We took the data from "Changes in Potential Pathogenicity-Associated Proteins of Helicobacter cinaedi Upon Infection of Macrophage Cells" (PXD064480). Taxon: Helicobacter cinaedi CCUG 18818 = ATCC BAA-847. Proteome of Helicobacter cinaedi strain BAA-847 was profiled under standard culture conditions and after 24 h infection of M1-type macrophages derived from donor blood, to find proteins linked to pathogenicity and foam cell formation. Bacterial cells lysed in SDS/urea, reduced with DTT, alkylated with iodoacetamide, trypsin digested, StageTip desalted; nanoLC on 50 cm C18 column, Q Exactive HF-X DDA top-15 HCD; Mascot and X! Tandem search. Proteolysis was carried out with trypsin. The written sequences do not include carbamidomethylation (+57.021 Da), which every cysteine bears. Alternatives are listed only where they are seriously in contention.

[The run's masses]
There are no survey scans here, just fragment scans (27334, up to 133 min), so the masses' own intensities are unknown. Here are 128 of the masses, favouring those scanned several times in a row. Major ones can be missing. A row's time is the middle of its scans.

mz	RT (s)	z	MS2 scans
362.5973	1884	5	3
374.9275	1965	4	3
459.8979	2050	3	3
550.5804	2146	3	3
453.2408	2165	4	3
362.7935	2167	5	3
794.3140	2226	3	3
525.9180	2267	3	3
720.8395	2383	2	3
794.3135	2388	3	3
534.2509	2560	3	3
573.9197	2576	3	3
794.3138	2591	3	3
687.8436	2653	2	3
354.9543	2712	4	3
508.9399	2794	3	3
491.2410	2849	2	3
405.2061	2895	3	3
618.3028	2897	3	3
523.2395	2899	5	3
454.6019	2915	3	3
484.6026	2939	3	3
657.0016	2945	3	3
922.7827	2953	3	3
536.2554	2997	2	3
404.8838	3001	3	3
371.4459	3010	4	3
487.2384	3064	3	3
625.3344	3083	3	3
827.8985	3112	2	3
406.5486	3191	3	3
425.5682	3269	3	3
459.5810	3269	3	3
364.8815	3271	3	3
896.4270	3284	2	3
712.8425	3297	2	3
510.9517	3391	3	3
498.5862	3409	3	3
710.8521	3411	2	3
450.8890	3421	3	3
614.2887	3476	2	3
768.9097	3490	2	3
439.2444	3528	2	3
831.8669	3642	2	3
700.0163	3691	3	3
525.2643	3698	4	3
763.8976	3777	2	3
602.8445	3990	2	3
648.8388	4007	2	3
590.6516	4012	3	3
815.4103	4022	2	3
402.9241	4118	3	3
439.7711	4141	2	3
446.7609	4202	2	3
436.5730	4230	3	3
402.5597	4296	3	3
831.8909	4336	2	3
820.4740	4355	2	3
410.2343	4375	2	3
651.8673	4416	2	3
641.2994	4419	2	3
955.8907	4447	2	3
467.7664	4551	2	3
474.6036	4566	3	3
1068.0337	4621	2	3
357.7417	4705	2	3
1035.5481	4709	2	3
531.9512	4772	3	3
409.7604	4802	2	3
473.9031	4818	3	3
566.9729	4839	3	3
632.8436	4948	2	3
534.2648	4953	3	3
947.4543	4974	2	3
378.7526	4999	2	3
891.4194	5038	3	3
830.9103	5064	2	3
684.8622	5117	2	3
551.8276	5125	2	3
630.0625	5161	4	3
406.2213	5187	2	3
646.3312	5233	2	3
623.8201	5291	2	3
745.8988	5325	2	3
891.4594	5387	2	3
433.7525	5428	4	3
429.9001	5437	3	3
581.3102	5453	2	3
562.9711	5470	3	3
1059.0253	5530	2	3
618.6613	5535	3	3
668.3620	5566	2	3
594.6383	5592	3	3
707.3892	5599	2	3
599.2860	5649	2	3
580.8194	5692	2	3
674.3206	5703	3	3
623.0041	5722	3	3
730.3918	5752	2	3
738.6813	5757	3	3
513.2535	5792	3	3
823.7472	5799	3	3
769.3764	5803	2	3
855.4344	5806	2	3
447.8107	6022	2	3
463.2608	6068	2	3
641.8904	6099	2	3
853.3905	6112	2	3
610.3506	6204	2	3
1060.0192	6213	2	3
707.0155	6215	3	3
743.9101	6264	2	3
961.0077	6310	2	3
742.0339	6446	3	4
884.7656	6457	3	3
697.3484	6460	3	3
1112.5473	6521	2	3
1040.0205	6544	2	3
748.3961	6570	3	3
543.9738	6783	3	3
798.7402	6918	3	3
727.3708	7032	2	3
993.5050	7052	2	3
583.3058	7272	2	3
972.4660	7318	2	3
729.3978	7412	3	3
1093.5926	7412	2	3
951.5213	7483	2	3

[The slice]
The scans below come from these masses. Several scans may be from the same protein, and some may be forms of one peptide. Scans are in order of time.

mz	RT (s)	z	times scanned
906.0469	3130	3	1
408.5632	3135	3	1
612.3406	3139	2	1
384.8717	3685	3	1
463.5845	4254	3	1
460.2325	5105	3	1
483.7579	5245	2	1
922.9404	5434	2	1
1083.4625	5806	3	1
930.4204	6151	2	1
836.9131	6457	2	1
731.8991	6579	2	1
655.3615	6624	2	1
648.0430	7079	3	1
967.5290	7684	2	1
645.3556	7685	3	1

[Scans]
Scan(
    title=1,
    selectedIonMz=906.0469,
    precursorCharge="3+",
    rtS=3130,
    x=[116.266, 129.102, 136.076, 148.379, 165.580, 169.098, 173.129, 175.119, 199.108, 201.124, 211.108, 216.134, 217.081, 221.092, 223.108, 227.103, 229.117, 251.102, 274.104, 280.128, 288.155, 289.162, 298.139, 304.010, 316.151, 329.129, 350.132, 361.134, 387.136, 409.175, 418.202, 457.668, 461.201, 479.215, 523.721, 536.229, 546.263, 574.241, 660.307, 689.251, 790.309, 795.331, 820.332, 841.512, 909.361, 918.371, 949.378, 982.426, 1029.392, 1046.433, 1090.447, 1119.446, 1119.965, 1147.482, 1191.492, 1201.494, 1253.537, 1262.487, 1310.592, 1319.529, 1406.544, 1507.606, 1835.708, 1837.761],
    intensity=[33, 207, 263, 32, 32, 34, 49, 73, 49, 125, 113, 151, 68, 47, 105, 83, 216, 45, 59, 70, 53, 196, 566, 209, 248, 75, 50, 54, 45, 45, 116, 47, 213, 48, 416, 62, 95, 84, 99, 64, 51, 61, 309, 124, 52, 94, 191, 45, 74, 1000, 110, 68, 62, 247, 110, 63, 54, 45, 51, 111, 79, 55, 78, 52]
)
Fragment ions: no assignments
Likeliest peptide: none found

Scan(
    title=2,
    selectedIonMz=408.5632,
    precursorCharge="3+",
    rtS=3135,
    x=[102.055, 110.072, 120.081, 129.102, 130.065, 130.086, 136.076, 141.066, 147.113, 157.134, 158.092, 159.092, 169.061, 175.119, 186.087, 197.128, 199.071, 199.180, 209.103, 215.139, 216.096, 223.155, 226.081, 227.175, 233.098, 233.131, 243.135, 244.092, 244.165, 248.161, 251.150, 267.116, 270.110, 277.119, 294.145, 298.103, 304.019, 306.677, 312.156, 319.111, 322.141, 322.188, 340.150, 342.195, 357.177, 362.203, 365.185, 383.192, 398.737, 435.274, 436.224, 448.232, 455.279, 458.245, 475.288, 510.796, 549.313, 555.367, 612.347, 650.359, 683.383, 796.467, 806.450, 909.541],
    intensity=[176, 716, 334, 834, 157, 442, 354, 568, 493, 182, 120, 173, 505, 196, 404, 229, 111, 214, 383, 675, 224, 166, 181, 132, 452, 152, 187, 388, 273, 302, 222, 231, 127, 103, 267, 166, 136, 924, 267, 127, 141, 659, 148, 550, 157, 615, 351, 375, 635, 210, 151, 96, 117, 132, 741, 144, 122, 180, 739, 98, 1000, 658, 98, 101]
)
Fragment ions: 102.055 immonium E, 110.072 immonium H, 129.102 y1-H2O, 130.086 y1-NH3, 147.113 y1, 158.092 a2, 169.061 b2-NH3, 186.087 b2, 199.180 internal IL-CO, 209.103 internal AH, 215.139 internal EI-CO, 216.096 internal NT, 223.155 internal HI-CO, 226.081 internal NE-H2O, 227.175 internal IL, 243.135 internal EI, 244.092 internal NE, 248.161 y2, 251.150 internal HI, 298.103 b3-NH3, 306.677 y5(2+), 322.188 internal LAH, 342.195 y6(2+), 357.177 internal NEI, 362.203 y3, 398.737 y7(2+), 435.274 internal ILAH, 455.279 y8(2+), 475.288 y4, 510.796 y9-H2O(2+), 683.383 y6, 796.467 y7
Likeliest peptide: ANEILAHINTK
P(correct): 99%
From: GTP 3',8-cyclase (moaA, A0AAI8MKJ5)

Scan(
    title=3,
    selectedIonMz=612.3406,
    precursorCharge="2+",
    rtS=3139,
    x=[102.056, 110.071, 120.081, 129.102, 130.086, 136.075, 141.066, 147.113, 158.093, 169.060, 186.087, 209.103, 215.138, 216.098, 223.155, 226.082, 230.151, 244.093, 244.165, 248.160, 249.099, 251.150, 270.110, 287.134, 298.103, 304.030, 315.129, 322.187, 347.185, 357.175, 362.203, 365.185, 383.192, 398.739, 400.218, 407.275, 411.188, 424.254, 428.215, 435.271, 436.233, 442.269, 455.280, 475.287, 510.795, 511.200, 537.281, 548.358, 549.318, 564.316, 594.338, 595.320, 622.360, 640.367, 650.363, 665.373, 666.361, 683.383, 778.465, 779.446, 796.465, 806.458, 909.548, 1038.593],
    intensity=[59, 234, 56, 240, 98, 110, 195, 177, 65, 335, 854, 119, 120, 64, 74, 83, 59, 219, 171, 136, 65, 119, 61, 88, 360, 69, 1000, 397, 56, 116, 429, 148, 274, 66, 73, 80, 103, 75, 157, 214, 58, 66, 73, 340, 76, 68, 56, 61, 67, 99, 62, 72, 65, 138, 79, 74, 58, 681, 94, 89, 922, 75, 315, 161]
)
Same neutral mass as scan 2, in a different charge state and at about the same time. The peaks in common include that scan's y1, y2, y3, y4, y6, y7, y7(2+) and y8(2+).
Fragment ions: 102.056 immonium E, 110.071 immonium H, 129.102 y1-H2O, 130.086 y1-NH3, 147.113 y1, 158.093 a2, 169.060 b2-NH3, 186.087 b2, 209.103 internal AH, 216.098 internal NT, 223.155 internal HI-CO, 226.082 internal NE-H2O, 230.151 y2-H2O, 244.093 internal NE, 248.160 y2, 251.150 internal HI, 287.134 a3, 298.103 b3-NH3, 315.129 b3, 322.187 internal LAH, 357.175 internal NEI, 362.203 y3, 398.739 y7(2+), 400.218 a4, 411.188 b4-NH3, 428.215 b4, 435.271 internal ILAH, 436.233 internal AHIN, 455.280 y8(2+), 475.287 y4, 510.795 y9-H2O(2+), 594.338 y5-H2O, 665.373 y6-H2O, 666.361 y6-NH3, 683.383 y6, 779.446 y7-NH3, 796.465 y7, 909.548 y8, 1038.593 y9
Likeliest peptide: ANEILAHINTK
P(correct): 99%
From: GTP 3',8-cyclase (moaA, A0AAI8MKJ5)

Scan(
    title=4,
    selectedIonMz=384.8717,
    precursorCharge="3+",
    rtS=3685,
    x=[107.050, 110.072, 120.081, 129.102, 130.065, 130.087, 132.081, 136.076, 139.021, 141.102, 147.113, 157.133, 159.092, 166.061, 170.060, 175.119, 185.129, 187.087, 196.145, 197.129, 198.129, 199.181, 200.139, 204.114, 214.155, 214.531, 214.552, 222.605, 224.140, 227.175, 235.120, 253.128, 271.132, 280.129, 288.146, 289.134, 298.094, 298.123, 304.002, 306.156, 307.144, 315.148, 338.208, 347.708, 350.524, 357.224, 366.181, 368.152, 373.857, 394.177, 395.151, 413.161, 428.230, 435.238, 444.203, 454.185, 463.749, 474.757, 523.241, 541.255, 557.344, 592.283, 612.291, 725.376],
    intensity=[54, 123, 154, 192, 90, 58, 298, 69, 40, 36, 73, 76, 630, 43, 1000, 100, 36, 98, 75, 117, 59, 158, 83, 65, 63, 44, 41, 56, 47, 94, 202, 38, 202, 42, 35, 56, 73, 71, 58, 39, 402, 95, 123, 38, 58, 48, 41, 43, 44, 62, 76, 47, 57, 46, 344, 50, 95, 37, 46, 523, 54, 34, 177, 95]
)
Fragment ions: 110.072 immonium H, 129.102 y1-H2O, 130.087 y1-NH3, 147.113 y1, 159.092 immonium W, 222.605 y3(2+), 271.132 y4(2+), 289.134 y2-H2O, 306.156 internal APH, 307.144 y2, 315.148 b2, 395.151 internal PHC, 428.230 b3, 444.203 y3, 523.241 y4-H2O, 541.255 y4, 612.291 y5, 725.376 y6
Likeliest peptide: WQLLAPHCK
P(correct): 99%
From: Methyltransferase (HCBAA847_0442, A0AAI8ML84)

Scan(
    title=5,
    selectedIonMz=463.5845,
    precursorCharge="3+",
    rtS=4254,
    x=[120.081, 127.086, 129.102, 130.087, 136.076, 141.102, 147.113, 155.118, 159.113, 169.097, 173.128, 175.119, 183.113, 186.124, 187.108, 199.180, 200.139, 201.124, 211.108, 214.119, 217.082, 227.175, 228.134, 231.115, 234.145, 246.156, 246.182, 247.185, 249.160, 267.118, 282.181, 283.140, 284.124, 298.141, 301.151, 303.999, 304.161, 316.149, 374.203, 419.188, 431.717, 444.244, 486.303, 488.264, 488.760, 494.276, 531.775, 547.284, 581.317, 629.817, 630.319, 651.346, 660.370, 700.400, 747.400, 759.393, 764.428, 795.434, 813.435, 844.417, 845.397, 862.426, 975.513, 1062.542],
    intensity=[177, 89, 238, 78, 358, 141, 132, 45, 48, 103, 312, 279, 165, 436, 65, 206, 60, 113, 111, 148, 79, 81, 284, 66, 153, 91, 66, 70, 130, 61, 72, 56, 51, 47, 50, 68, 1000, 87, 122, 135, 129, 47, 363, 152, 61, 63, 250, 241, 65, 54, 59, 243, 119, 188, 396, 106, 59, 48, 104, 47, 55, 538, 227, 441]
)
Fragment ions: 159.113 internal VS-CO, 169.097 internal VS-H2O, 173.128 internal SL-CO, 175.119 y1, 183.113 internal SL-H2O, 186.124 internal NV-CO, 187.108 internal VS, 200.139 a2, 201.124 internal SL, 211.108 b2-NH3, 214.119 internal NV, 228.134 b2, 283.140 internal NVS-H2O, 298.141 internal SLD-H2O, 301.151 internal NVS, 304.161 y2, 316.149 internal SLD, 374.203 y6(2+), 419.188 y3, 431.717 y7(2+), 444.244 internal DSLK, 488.264 y8(2+), 531.775 y9(2+), 547.284 y4, 629.817 y11-NH3(2+), 630.319 y11-NH3(2+) M+1, 660.370 y5, 747.400 y6, 844.417 y7-H2O, 845.397 y7-NH3, 862.426 y7, 975.513 y8, 1062.542 y9
Likeliest peptide: INVSLDSLKDER
P(correct): 99%
From: GTP 3',8-cyclase (moaA, A0AAI8MKJ5)

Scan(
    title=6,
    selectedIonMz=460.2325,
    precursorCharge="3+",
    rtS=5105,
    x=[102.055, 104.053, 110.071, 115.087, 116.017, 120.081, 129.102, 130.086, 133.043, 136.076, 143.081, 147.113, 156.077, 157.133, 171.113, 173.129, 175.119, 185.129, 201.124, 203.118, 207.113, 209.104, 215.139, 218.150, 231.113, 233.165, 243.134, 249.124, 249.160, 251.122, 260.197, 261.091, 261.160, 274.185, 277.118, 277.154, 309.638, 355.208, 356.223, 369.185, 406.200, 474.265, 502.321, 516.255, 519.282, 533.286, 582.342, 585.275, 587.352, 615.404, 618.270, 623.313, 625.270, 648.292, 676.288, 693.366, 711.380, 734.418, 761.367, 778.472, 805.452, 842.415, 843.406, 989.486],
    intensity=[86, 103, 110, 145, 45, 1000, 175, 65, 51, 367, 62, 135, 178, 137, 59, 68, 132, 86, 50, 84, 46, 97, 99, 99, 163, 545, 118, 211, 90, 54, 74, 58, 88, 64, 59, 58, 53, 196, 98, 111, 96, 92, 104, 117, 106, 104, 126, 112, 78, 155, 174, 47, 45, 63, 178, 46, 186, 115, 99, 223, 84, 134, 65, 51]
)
Fragment ions: 102.055 immonium E, 104.053 immonium M, 110.071 immonium H, 120.081 immonium F, 129.102 y1-H2O, 130.086 y1-NH3, 147.113 y1, 201.124 y2-NH3, 218.150 y2, 233.165 a2, 261.160 b2, 355.208 y3, 582.342 y5, 693.366 y6-H2O, 711.380 y6, 842.415 y7, 989.486 y8
Likeliest peptide: FIEFMENIHAK
P(correct): 99%
From: GTP 3',8-cyclase (moaA, A0AAI8MKJ5)

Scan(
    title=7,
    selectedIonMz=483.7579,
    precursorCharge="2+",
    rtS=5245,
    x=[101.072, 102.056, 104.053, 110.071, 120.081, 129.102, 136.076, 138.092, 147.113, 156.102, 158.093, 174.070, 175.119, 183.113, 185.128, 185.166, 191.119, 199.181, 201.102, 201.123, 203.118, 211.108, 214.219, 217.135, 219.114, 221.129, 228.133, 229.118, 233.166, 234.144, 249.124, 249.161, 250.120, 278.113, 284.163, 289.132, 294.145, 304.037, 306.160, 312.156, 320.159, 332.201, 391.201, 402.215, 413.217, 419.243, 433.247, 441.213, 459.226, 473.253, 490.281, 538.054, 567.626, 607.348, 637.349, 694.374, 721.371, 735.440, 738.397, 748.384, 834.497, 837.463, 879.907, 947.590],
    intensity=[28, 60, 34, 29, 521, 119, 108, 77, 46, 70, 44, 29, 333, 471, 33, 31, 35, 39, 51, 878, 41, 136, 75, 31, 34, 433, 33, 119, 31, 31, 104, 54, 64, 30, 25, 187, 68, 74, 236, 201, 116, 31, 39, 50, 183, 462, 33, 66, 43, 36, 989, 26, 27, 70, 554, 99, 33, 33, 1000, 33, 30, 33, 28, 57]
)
Fragment ions: 102.056 a1, 104.053 immonium M, 120.081 immonium F, 158.093 y1-NH3, 175.119 y1, 185.128 internal AL, 191.119 internal FA-CO, 201.123 a2, 211.108 b2-H2O, 219.114 internal FA, 221.129 internal TF-CO, 229.118 b2, 249.124 internal TF, 289.132 y2-NH3, 306.160 y2, 312.156 b3-H2O, 320.159 internal TFA, 402.215 y3-NH3, 419.243 y3, 433.247 internal TFAL, 459.226 b4-H2O, 473.253 y4-NH3, 490.281 y4, 637.349 y5, 721.371 y6-NH3, 738.397 y6, 837.463 y7
Likeliest peptide: EVTFALMR
P(correct): 99%
From: DNA repair protein RadA (radA, A0AAI8MKY0)
Probably co-isolated: INYIIVKPYLSK [z=3] - 147.113 y1, 228.133 b2, 234.144 y2, 391.201 b3, 607.348 y5, 735.440 y6, 947.590 y8

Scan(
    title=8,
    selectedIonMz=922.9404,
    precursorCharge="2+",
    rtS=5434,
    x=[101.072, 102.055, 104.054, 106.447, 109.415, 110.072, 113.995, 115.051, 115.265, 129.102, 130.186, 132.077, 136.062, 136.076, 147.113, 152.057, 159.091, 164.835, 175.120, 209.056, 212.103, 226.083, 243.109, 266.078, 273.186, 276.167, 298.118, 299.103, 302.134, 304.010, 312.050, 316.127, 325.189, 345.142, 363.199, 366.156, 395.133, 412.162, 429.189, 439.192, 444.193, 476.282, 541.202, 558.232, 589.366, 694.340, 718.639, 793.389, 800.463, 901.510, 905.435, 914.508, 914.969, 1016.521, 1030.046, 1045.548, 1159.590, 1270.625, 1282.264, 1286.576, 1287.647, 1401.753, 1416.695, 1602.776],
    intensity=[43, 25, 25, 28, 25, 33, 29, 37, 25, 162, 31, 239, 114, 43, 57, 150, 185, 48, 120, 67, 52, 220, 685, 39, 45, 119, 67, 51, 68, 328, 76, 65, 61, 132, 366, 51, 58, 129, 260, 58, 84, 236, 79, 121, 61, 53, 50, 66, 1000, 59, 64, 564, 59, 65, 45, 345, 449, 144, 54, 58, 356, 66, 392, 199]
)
Fragment ions: 101.072 immonium Q, 102.055 immonium E, 104.054 immonium M, 159.091 immonium W, 175.120 y1, 212.103 internal NP, 226.083 b2-NH3, 243.109 b2, 276.167 y2, 325.189 internal PNL, 363.199 y3, 412.162 b3-NH3, 429.189 b3, 476.282 y4, 541.202 b4-NH3, 558.232 b4, 589.366 y5, 800.463 y7, 914.508 y8, 1045.548 y9, 1159.590 y10, 1270.625 y11-NH3, 1287.647 y11, 1416.695 y12, 1602.776 y13
Likeliest peptide: NQWEQNMNPNLLSTR
P(correct): 99%
From: GTP 3',8-cyclase (moaA, A0AAI8MKJ5)

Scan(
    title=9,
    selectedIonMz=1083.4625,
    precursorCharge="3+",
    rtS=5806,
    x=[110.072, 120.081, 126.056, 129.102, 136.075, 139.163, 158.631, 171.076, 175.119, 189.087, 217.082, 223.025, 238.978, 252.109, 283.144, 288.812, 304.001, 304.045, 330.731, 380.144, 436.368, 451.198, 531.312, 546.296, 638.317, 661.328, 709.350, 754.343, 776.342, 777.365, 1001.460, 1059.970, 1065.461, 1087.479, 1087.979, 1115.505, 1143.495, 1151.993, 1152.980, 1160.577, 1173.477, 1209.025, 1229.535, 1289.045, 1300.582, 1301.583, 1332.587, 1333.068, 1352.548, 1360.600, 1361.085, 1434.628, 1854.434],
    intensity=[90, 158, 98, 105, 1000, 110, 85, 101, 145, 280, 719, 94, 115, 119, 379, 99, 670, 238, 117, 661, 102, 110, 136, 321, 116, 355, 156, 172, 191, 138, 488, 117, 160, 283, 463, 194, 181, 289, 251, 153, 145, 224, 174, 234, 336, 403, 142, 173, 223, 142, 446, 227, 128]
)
Fragment ions: 110.072 immonium H, 120.081 immonium F, 136.075 immonium Y, 175.119 y1, 189.087 a2, 217.082 b2, 380.144 b3, 546.296 y4, 661.328 y5, 776.342 y6, 1001.460 y8, 1087.479 y18(2+), 1087.979 y18(2+) M+1, 1115.505 y9, 1143.495 y19-NH3(2+), 1151.993 y19(2+), 1229.535 y10, 1300.582 y11, 1301.583 y11 M+1, 1360.600 y23(2+)
Likeliest peptide: SEYFGSCIEGCVFCHIANNPQDDEKNR isolated at M+2
P(correct): 90%
Could also be: SEYFGSCIEGCVFCHIAN[Deamidated]NPQDDEKNR isolated at M+1 [10%]
Either deamidation, or the instrument picked a heavier isotope.
From: Histidine triad domain protein (HCBAA847_0696, A0AAI8QGN9)

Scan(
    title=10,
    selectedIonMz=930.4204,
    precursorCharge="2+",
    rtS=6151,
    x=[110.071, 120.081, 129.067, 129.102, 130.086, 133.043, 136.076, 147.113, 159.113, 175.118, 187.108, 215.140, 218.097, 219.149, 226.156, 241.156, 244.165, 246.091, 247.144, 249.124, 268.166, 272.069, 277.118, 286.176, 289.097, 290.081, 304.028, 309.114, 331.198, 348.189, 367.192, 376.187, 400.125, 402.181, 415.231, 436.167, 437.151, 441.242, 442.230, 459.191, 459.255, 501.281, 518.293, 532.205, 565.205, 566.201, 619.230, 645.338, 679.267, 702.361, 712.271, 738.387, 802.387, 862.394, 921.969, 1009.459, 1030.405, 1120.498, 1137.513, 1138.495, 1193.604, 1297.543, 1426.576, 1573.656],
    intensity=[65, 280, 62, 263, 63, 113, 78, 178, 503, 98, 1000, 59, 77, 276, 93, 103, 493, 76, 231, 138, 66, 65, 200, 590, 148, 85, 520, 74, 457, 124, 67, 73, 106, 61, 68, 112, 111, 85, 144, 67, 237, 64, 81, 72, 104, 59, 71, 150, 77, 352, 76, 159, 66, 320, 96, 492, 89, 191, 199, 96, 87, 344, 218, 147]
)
Fragment ions: 120.081 immonium F, 129.102 y1-H2O, 130.086 y1-NH3, 133.043 immonium C(cam), 147.113 y1, 159.113 a2, 187.108 b2, 219.149 internal VF-CO, 226.156 y2-H2O, 244.165 y2, 247.144 internal VF, 249.124 internal FE-CO, 268.166 b3-H2O, 272.069 internal EC-H2O, 277.118 internal FE, 286.176 b3, 289.097 internal CQ, 290.081 internal EC, 331.198 y3, 376.187 internal VFE, 415.231 b4-H2O, 436.167 internal CQF, 437.151 internal FEC, 441.242 y4-H2O, 442.230 y4-NH3, 459.255 y4, 565.205 internal FECQ, 645.338 y5, 702.361 y6, 862.394 y7, 1009.459 y8, 1120.498 y9-NH3, 1137.513 y9, 1297.543 y10, 1426.576 y11, 1573.656 y12
Likeliest peptide: SVVFECQFCGWQSPK isolated at M+1
P(correct): 99%
From: DNA repair protein RadA (radA, A0AAI8MKY0)

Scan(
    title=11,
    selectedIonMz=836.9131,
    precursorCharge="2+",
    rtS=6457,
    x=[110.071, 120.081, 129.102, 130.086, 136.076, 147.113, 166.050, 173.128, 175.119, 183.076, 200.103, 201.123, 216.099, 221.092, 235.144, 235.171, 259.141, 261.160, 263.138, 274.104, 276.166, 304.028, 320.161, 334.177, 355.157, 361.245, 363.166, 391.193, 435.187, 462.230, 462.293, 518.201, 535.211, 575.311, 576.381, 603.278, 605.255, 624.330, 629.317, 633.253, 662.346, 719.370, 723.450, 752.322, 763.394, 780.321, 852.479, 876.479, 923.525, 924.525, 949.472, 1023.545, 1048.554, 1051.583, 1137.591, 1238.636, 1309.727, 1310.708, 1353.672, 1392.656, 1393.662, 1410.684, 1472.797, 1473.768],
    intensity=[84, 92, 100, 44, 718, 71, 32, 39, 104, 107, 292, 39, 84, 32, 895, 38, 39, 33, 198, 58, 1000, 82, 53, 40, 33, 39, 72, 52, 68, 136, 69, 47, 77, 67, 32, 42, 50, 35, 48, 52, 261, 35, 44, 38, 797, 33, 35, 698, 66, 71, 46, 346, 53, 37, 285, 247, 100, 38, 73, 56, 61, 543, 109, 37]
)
Fragment ions: 120.081 immonium F, 136.076 immonium Y, 173.128 internal SI-CO, 175.119 y1, 201.123 internal SI, 216.099 internal TN, 235.144 a2, 259.141 y2-NH3, 261.160 internal FI, 263.138 b2, 274.104 internal GDT, 276.166 y2, 320.161 b3, 363.166 internal TNF, 391.193 y3, 435.187 b4, 462.230 y4, 575.311 y5, 633.253 b6-NH3, 662.346 y6, 763.394 y7, 780.321 b7-NH3, 876.479 y8, 1023.545 y9, 1137.591 y10, 1238.636 y11, 1353.672 y12, 1393.662 y13-NH3, 1410.684 y13
Likeliest peptide: YVGDTNFITSIADTR
P(correct): 99%
From: Histidine triad domain protein (HCBAA847_0696, A0AAI8QGN9)

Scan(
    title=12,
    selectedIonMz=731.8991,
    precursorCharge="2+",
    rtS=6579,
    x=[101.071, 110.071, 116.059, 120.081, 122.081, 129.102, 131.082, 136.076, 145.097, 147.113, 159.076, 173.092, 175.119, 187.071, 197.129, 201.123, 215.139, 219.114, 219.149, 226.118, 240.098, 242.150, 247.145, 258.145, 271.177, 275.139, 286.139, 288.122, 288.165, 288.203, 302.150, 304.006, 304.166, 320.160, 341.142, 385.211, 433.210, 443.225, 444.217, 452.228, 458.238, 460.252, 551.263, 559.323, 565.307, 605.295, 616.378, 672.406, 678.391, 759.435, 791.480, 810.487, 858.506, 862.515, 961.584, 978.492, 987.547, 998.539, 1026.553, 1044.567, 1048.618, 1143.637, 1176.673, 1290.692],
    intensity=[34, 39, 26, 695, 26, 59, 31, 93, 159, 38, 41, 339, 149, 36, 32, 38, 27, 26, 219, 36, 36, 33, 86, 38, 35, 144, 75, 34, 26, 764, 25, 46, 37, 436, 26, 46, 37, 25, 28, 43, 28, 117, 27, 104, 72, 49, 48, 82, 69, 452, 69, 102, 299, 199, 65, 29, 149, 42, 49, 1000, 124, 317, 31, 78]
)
Fragment ions: 120.081 immonium F, 145.097 a2, 173.092 b2, 175.119 y1, 187.071 internal GE, 201.123 internal SL, 219.114 internal AF, 219.149 internal FV-CO, 247.145 internal FV, 271.177 y2-NH3, 286.139 internal VGE, 288.203 y2, 302.150 b3-H2O, 304.166 internal FVG, 320.160 b3, 385.211 internal VGEV, 433.210 internal FVGE, 443.225 y4-NH3, 458.238 b5-H2O, 460.252 y4, 559.323 y5, 605.295 b6, 672.406 y6, 759.435 y7, 858.506 y8, 987.547 y9, 1026.553 y10-H2O, 1044.567 y10, 1143.637 y11
Likeliest peptide: TAFVGEVSLVGDIR
P(correct): 99%
From: DNA repair protein RadA (radA, A0AAI8MKY0)
Probably co-isolated: SAEQSVALLLNYR [z=2] - 159.076 b2, 452.228 y3, 565.307 y4, 678.391 y5, 791.480 y6, 862.515 y7, 961.584 y8, 1048.618 y9, 1176.673 y10

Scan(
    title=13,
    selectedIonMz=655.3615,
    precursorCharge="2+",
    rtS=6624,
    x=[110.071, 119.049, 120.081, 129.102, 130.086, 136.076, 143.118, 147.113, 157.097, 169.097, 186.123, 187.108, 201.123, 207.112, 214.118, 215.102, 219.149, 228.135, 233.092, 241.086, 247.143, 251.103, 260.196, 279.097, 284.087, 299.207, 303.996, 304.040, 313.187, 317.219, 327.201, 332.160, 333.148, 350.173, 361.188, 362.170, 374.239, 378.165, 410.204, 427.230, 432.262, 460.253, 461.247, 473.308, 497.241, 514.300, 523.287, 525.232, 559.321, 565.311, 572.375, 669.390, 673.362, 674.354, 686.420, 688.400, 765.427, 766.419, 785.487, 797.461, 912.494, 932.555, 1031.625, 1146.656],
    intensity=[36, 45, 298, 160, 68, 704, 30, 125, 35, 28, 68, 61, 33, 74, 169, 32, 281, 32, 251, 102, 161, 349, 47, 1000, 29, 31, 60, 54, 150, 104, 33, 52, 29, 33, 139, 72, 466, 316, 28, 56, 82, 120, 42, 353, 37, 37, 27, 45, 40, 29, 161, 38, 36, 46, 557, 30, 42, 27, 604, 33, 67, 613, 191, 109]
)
Fragment ions: 120.081 immonium F, 129.102 y1-H2O, 130.086 y1-NH3, 136.076 immonium Y, 147.113 y1, 157.097 internal VG, 186.123 internal VN-CO, 187.108 internal DV-CO, 214.118 internal VN, 215.102 internal DV, 219.149 internal VF-CO, 228.135 internal GGI, 247.143 internal VF, 251.103 a2, 260.196 y2, 279.097 b2, 299.207 y3-H2O, 313.187 internal VNV, 317.219 y3, 327.201 internal VGGI, 350.173 a3, 361.188 internal FVN, 362.170 internal DVF, 374.239 y4, 378.165 b3, 460.253 internal VFVN, 473.308 y5, 497.241 a4, 525.232 b4, 565.311 y11-NH3(2+), 572.375 y6, 669.390 y7-NH3, 686.420 y7, 785.487 y8, 932.555 y9, 1031.625 y10, 1146.656 y11
Likeliest peptide: YDVFVNVVGGIK
P(correct): 99%
From: DNA repair protein RadA (radA, A0AAI8MKY0)

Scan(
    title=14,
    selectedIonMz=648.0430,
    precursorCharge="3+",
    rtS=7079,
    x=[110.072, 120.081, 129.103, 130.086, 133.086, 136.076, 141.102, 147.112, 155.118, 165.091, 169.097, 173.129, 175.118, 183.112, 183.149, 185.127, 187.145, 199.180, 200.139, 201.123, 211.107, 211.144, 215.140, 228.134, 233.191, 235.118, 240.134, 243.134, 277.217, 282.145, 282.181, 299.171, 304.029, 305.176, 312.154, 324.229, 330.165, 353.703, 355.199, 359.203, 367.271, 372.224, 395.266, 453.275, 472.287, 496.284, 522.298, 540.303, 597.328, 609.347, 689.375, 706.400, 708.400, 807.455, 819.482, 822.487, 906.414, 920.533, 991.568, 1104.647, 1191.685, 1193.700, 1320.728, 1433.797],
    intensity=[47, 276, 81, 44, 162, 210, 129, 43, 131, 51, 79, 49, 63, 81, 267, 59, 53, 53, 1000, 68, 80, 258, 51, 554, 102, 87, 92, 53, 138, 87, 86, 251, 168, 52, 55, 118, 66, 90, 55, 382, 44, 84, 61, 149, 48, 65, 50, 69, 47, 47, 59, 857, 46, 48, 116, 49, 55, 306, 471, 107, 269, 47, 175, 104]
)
Fragment ions: 110.072 immonium H, 141.102 internal AP-CO, 169.097 internal AP, 173.129 internal SI-CO, 175.118 y1, 183.112 internal SI-H2O, 183.149 internal PL-CO, 185.127 internal IA, 187.145 internal TL-CO, 200.139 a2, 201.123 internal SI, 211.107 b2-NH3, 211.144 internal PL, 215.140 internal TL, 228.134 b2, 235.118 internal PH, 243.134 internal LE, 282.145 b3-NH3, 282.181 internal IAP, 299.171 b3, 305.176 y5(2+), 312.154 internal LES-H2O, 324.229 internal PLL, 330.165 internal LES, 353.703 y6(2+), 359.203 y3, 395.266 internal IAPL, 472.287 y4, 496.284 y9(2+), 540.303 internal PLLES, 609.347 y5, 689.375 y6-NH3, 706.400 y6, 708.400 y13-H2O(2+), 819.482 y7, 920.533 y8, 991.568 y9, 1104.647 y10, 1191.685 y11, 1320.728 y12, 1433.797 y13
Likeliest peptide: NIAPLLESIATLPHIPSR
P(correct): 99%
From: Methyltransferase (HCBAA847_0442, A0AAI8ML84)

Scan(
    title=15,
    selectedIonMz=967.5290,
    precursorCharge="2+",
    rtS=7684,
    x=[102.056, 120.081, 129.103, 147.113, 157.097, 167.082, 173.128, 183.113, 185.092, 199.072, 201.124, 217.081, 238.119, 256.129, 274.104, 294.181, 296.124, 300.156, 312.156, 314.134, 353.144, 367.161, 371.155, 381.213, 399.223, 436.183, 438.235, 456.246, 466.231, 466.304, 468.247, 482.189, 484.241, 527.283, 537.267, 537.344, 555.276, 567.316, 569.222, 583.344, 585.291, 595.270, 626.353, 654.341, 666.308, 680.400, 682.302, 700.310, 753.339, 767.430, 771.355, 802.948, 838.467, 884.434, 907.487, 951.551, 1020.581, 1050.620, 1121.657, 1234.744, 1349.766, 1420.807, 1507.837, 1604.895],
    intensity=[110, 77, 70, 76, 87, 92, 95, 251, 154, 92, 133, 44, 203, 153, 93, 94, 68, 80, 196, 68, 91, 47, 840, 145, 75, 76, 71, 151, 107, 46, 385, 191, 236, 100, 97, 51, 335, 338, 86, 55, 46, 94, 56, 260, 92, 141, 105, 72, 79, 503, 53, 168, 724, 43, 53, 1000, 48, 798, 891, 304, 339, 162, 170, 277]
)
Fragment ions: 102.056 immonium E, 120.081 immonium F, 129.103 y1-H2O, 147.113 y1, 157.097 internal PS-CO, 167.082 internal PS-H2O, 173.128 a2, 183.113 b2-H2O, 185.092 internal PS, 199.072 internal SE-H2O, 201.124 b2, 217.081 internal SE, 238.119 internal PSA-H2O, 256.129 internal PSA, 274.104 internal SAD, 294.181 y2, 296.124 internal SEP-H2O, 300.156 internal ADL, 312.156 b3-H2O, 314.134 internal SEP, 371.155 internal PSAD, 381.213 y3, 399.223 internal DLAV, 468.247 y4, 484.241 internal PSADL, 555.276 internal PSADLA, 567.316 y5, 585.291 b6, 680.400 y6, 682.302 b7-H2O, 700.310 b7, 767.430 y7, 802.948 y16(2+), 838.467 y8, 884.434 b9, 951.551 y9, 1050.620 y10, 1121.657 y11, 1234.744 y12, 1349.766 y13, 1420.807 y14, 1507.837 y15, 1604.895 y16
Likeliest peptide: ISEPSADLAVIASIVSSFK
P(correct): 99%
From: DNA repair protein RadA (radA, A0AAI8MKY0)

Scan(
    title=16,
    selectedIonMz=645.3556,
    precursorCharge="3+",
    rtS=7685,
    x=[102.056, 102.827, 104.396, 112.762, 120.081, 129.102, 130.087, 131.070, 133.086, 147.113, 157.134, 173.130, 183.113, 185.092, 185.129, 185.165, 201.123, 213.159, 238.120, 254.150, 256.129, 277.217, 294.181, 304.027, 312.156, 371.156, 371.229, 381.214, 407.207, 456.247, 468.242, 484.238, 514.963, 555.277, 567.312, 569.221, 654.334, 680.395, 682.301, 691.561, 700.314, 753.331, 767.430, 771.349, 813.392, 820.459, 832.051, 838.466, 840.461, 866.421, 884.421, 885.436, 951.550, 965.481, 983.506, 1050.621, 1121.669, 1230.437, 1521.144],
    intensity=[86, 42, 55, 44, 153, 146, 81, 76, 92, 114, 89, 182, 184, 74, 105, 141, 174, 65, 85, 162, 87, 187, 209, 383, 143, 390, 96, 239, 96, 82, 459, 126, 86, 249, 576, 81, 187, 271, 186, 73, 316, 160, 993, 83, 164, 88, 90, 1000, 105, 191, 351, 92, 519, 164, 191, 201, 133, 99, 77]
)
The same neutral mass as scan 15, in a different charge state and at about the same time. The peaks in common include that scan's y4, y5, y6, y7, y8, y9, y10 and y11.
Fragment ions: 102.056 immonium E, 120.081 immonium F, 129.102 y1-H2O, 130.087 y1-NH3, 147.113 y1, 157.134 internal LA-CO, 173.130 a2, 183.113 b2-H2O, 185.092 internal PS, 185.129 internal LA, 185.165 internal VI-CO, 201.123 b2, 213.159 internal VI, 238.120 internal PSA-H2O, 256.129 internal PSA, 294.181 y2, 312.156 b3-H2O, 371.156 internal PSAD, 371.229 internal VIAS, 381.214 y3, 468.242 y4, 484.238 internal PSADL, 555.277 internal PSADLA, 567.312 y5, 680.395 y6, 682.301 b7-H2O, 700.314 b7, 767.430 y7, 813.392 b8, 820.459 y8-H2O, 838.466 y8, 866.421 b9-H2O, 884.421 b9, 951.550 y9, 965.481 b10-H2O, 983.506 b10, 1050.621 y10, 1121.669 y11
Likeliest peptide: ISEPSADLAVIASIVSSFK
P(correct): 99%
From: DNA repair protein RadA (radA, A0AAI8MKY0)

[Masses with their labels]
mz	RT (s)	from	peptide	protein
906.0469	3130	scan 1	unassigned	-
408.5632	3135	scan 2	ANEILAHINTK	moaA
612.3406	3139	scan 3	ANEILAHINTK	moaA
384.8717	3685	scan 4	WQLLAPHCK	Methyltransferase (A0AAI8ML84)
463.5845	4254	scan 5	INVSLDSLKDER	moaA
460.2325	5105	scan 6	FIEFMENIHAK	moaA
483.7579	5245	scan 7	EVTFALMR	radA
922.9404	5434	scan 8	NQWEQNMNPNLLSTR	moaA
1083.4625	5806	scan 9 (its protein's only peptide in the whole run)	SEYFGSCIEGCVFCHIANNPQDDEKNR isolated at M+2	Histidine triad domain protein (A0AAI8QGN9) (rests on one peptide)
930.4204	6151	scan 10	SVVFECQFCGWQSPK isolated at M+1	radA
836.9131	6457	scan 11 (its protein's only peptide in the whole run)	YVGDTNFITSIADTR	Histidine triad domain protein (A0AAI8QGN9) (rests on one peptide)
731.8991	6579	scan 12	TAFVGEVSLVGDIR	radA
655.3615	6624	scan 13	YDVFVNVVGGIK	radA
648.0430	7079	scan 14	NIAPLLESIATLPHIPSR	Methyltransferase (A0AAI8ML84)
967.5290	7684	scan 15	ISEPSADLAVIASIVSSFK	radA
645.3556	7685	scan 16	ISEPSADLAVIASIVSSFK	radA

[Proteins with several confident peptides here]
- Scans 2, 3, 5, 6 and 8: 4 peptides of GTP 3',8-cyclase (moaA, A0AAI8MKJ5). These scans cover residues 115-126, 184-194, 202-212 and 303-317 of its 324 residues.
- Scans 4 and 14: 2 peptides of Methyltransferase (HCBAA847_0442, A0AAI8ML84). These scans cover residues 20-37 and 97-105 of its 326 residues.
- Scans 7, 10, 12, 13, 15 and 16: 5 peptides of DNA repair protein RadA (radA, A0AAI8MKY0). These scans cover residues 5-19, 194-201, 348-378 and 386-399 of its 445 residues.
- Scans 9 and 11: 2 peptides of Histidine triad domain protein (HCBAA847_0696, A0AAI8QGN9). These scans cover residues 10-36 and 125-139 of its 166 residues.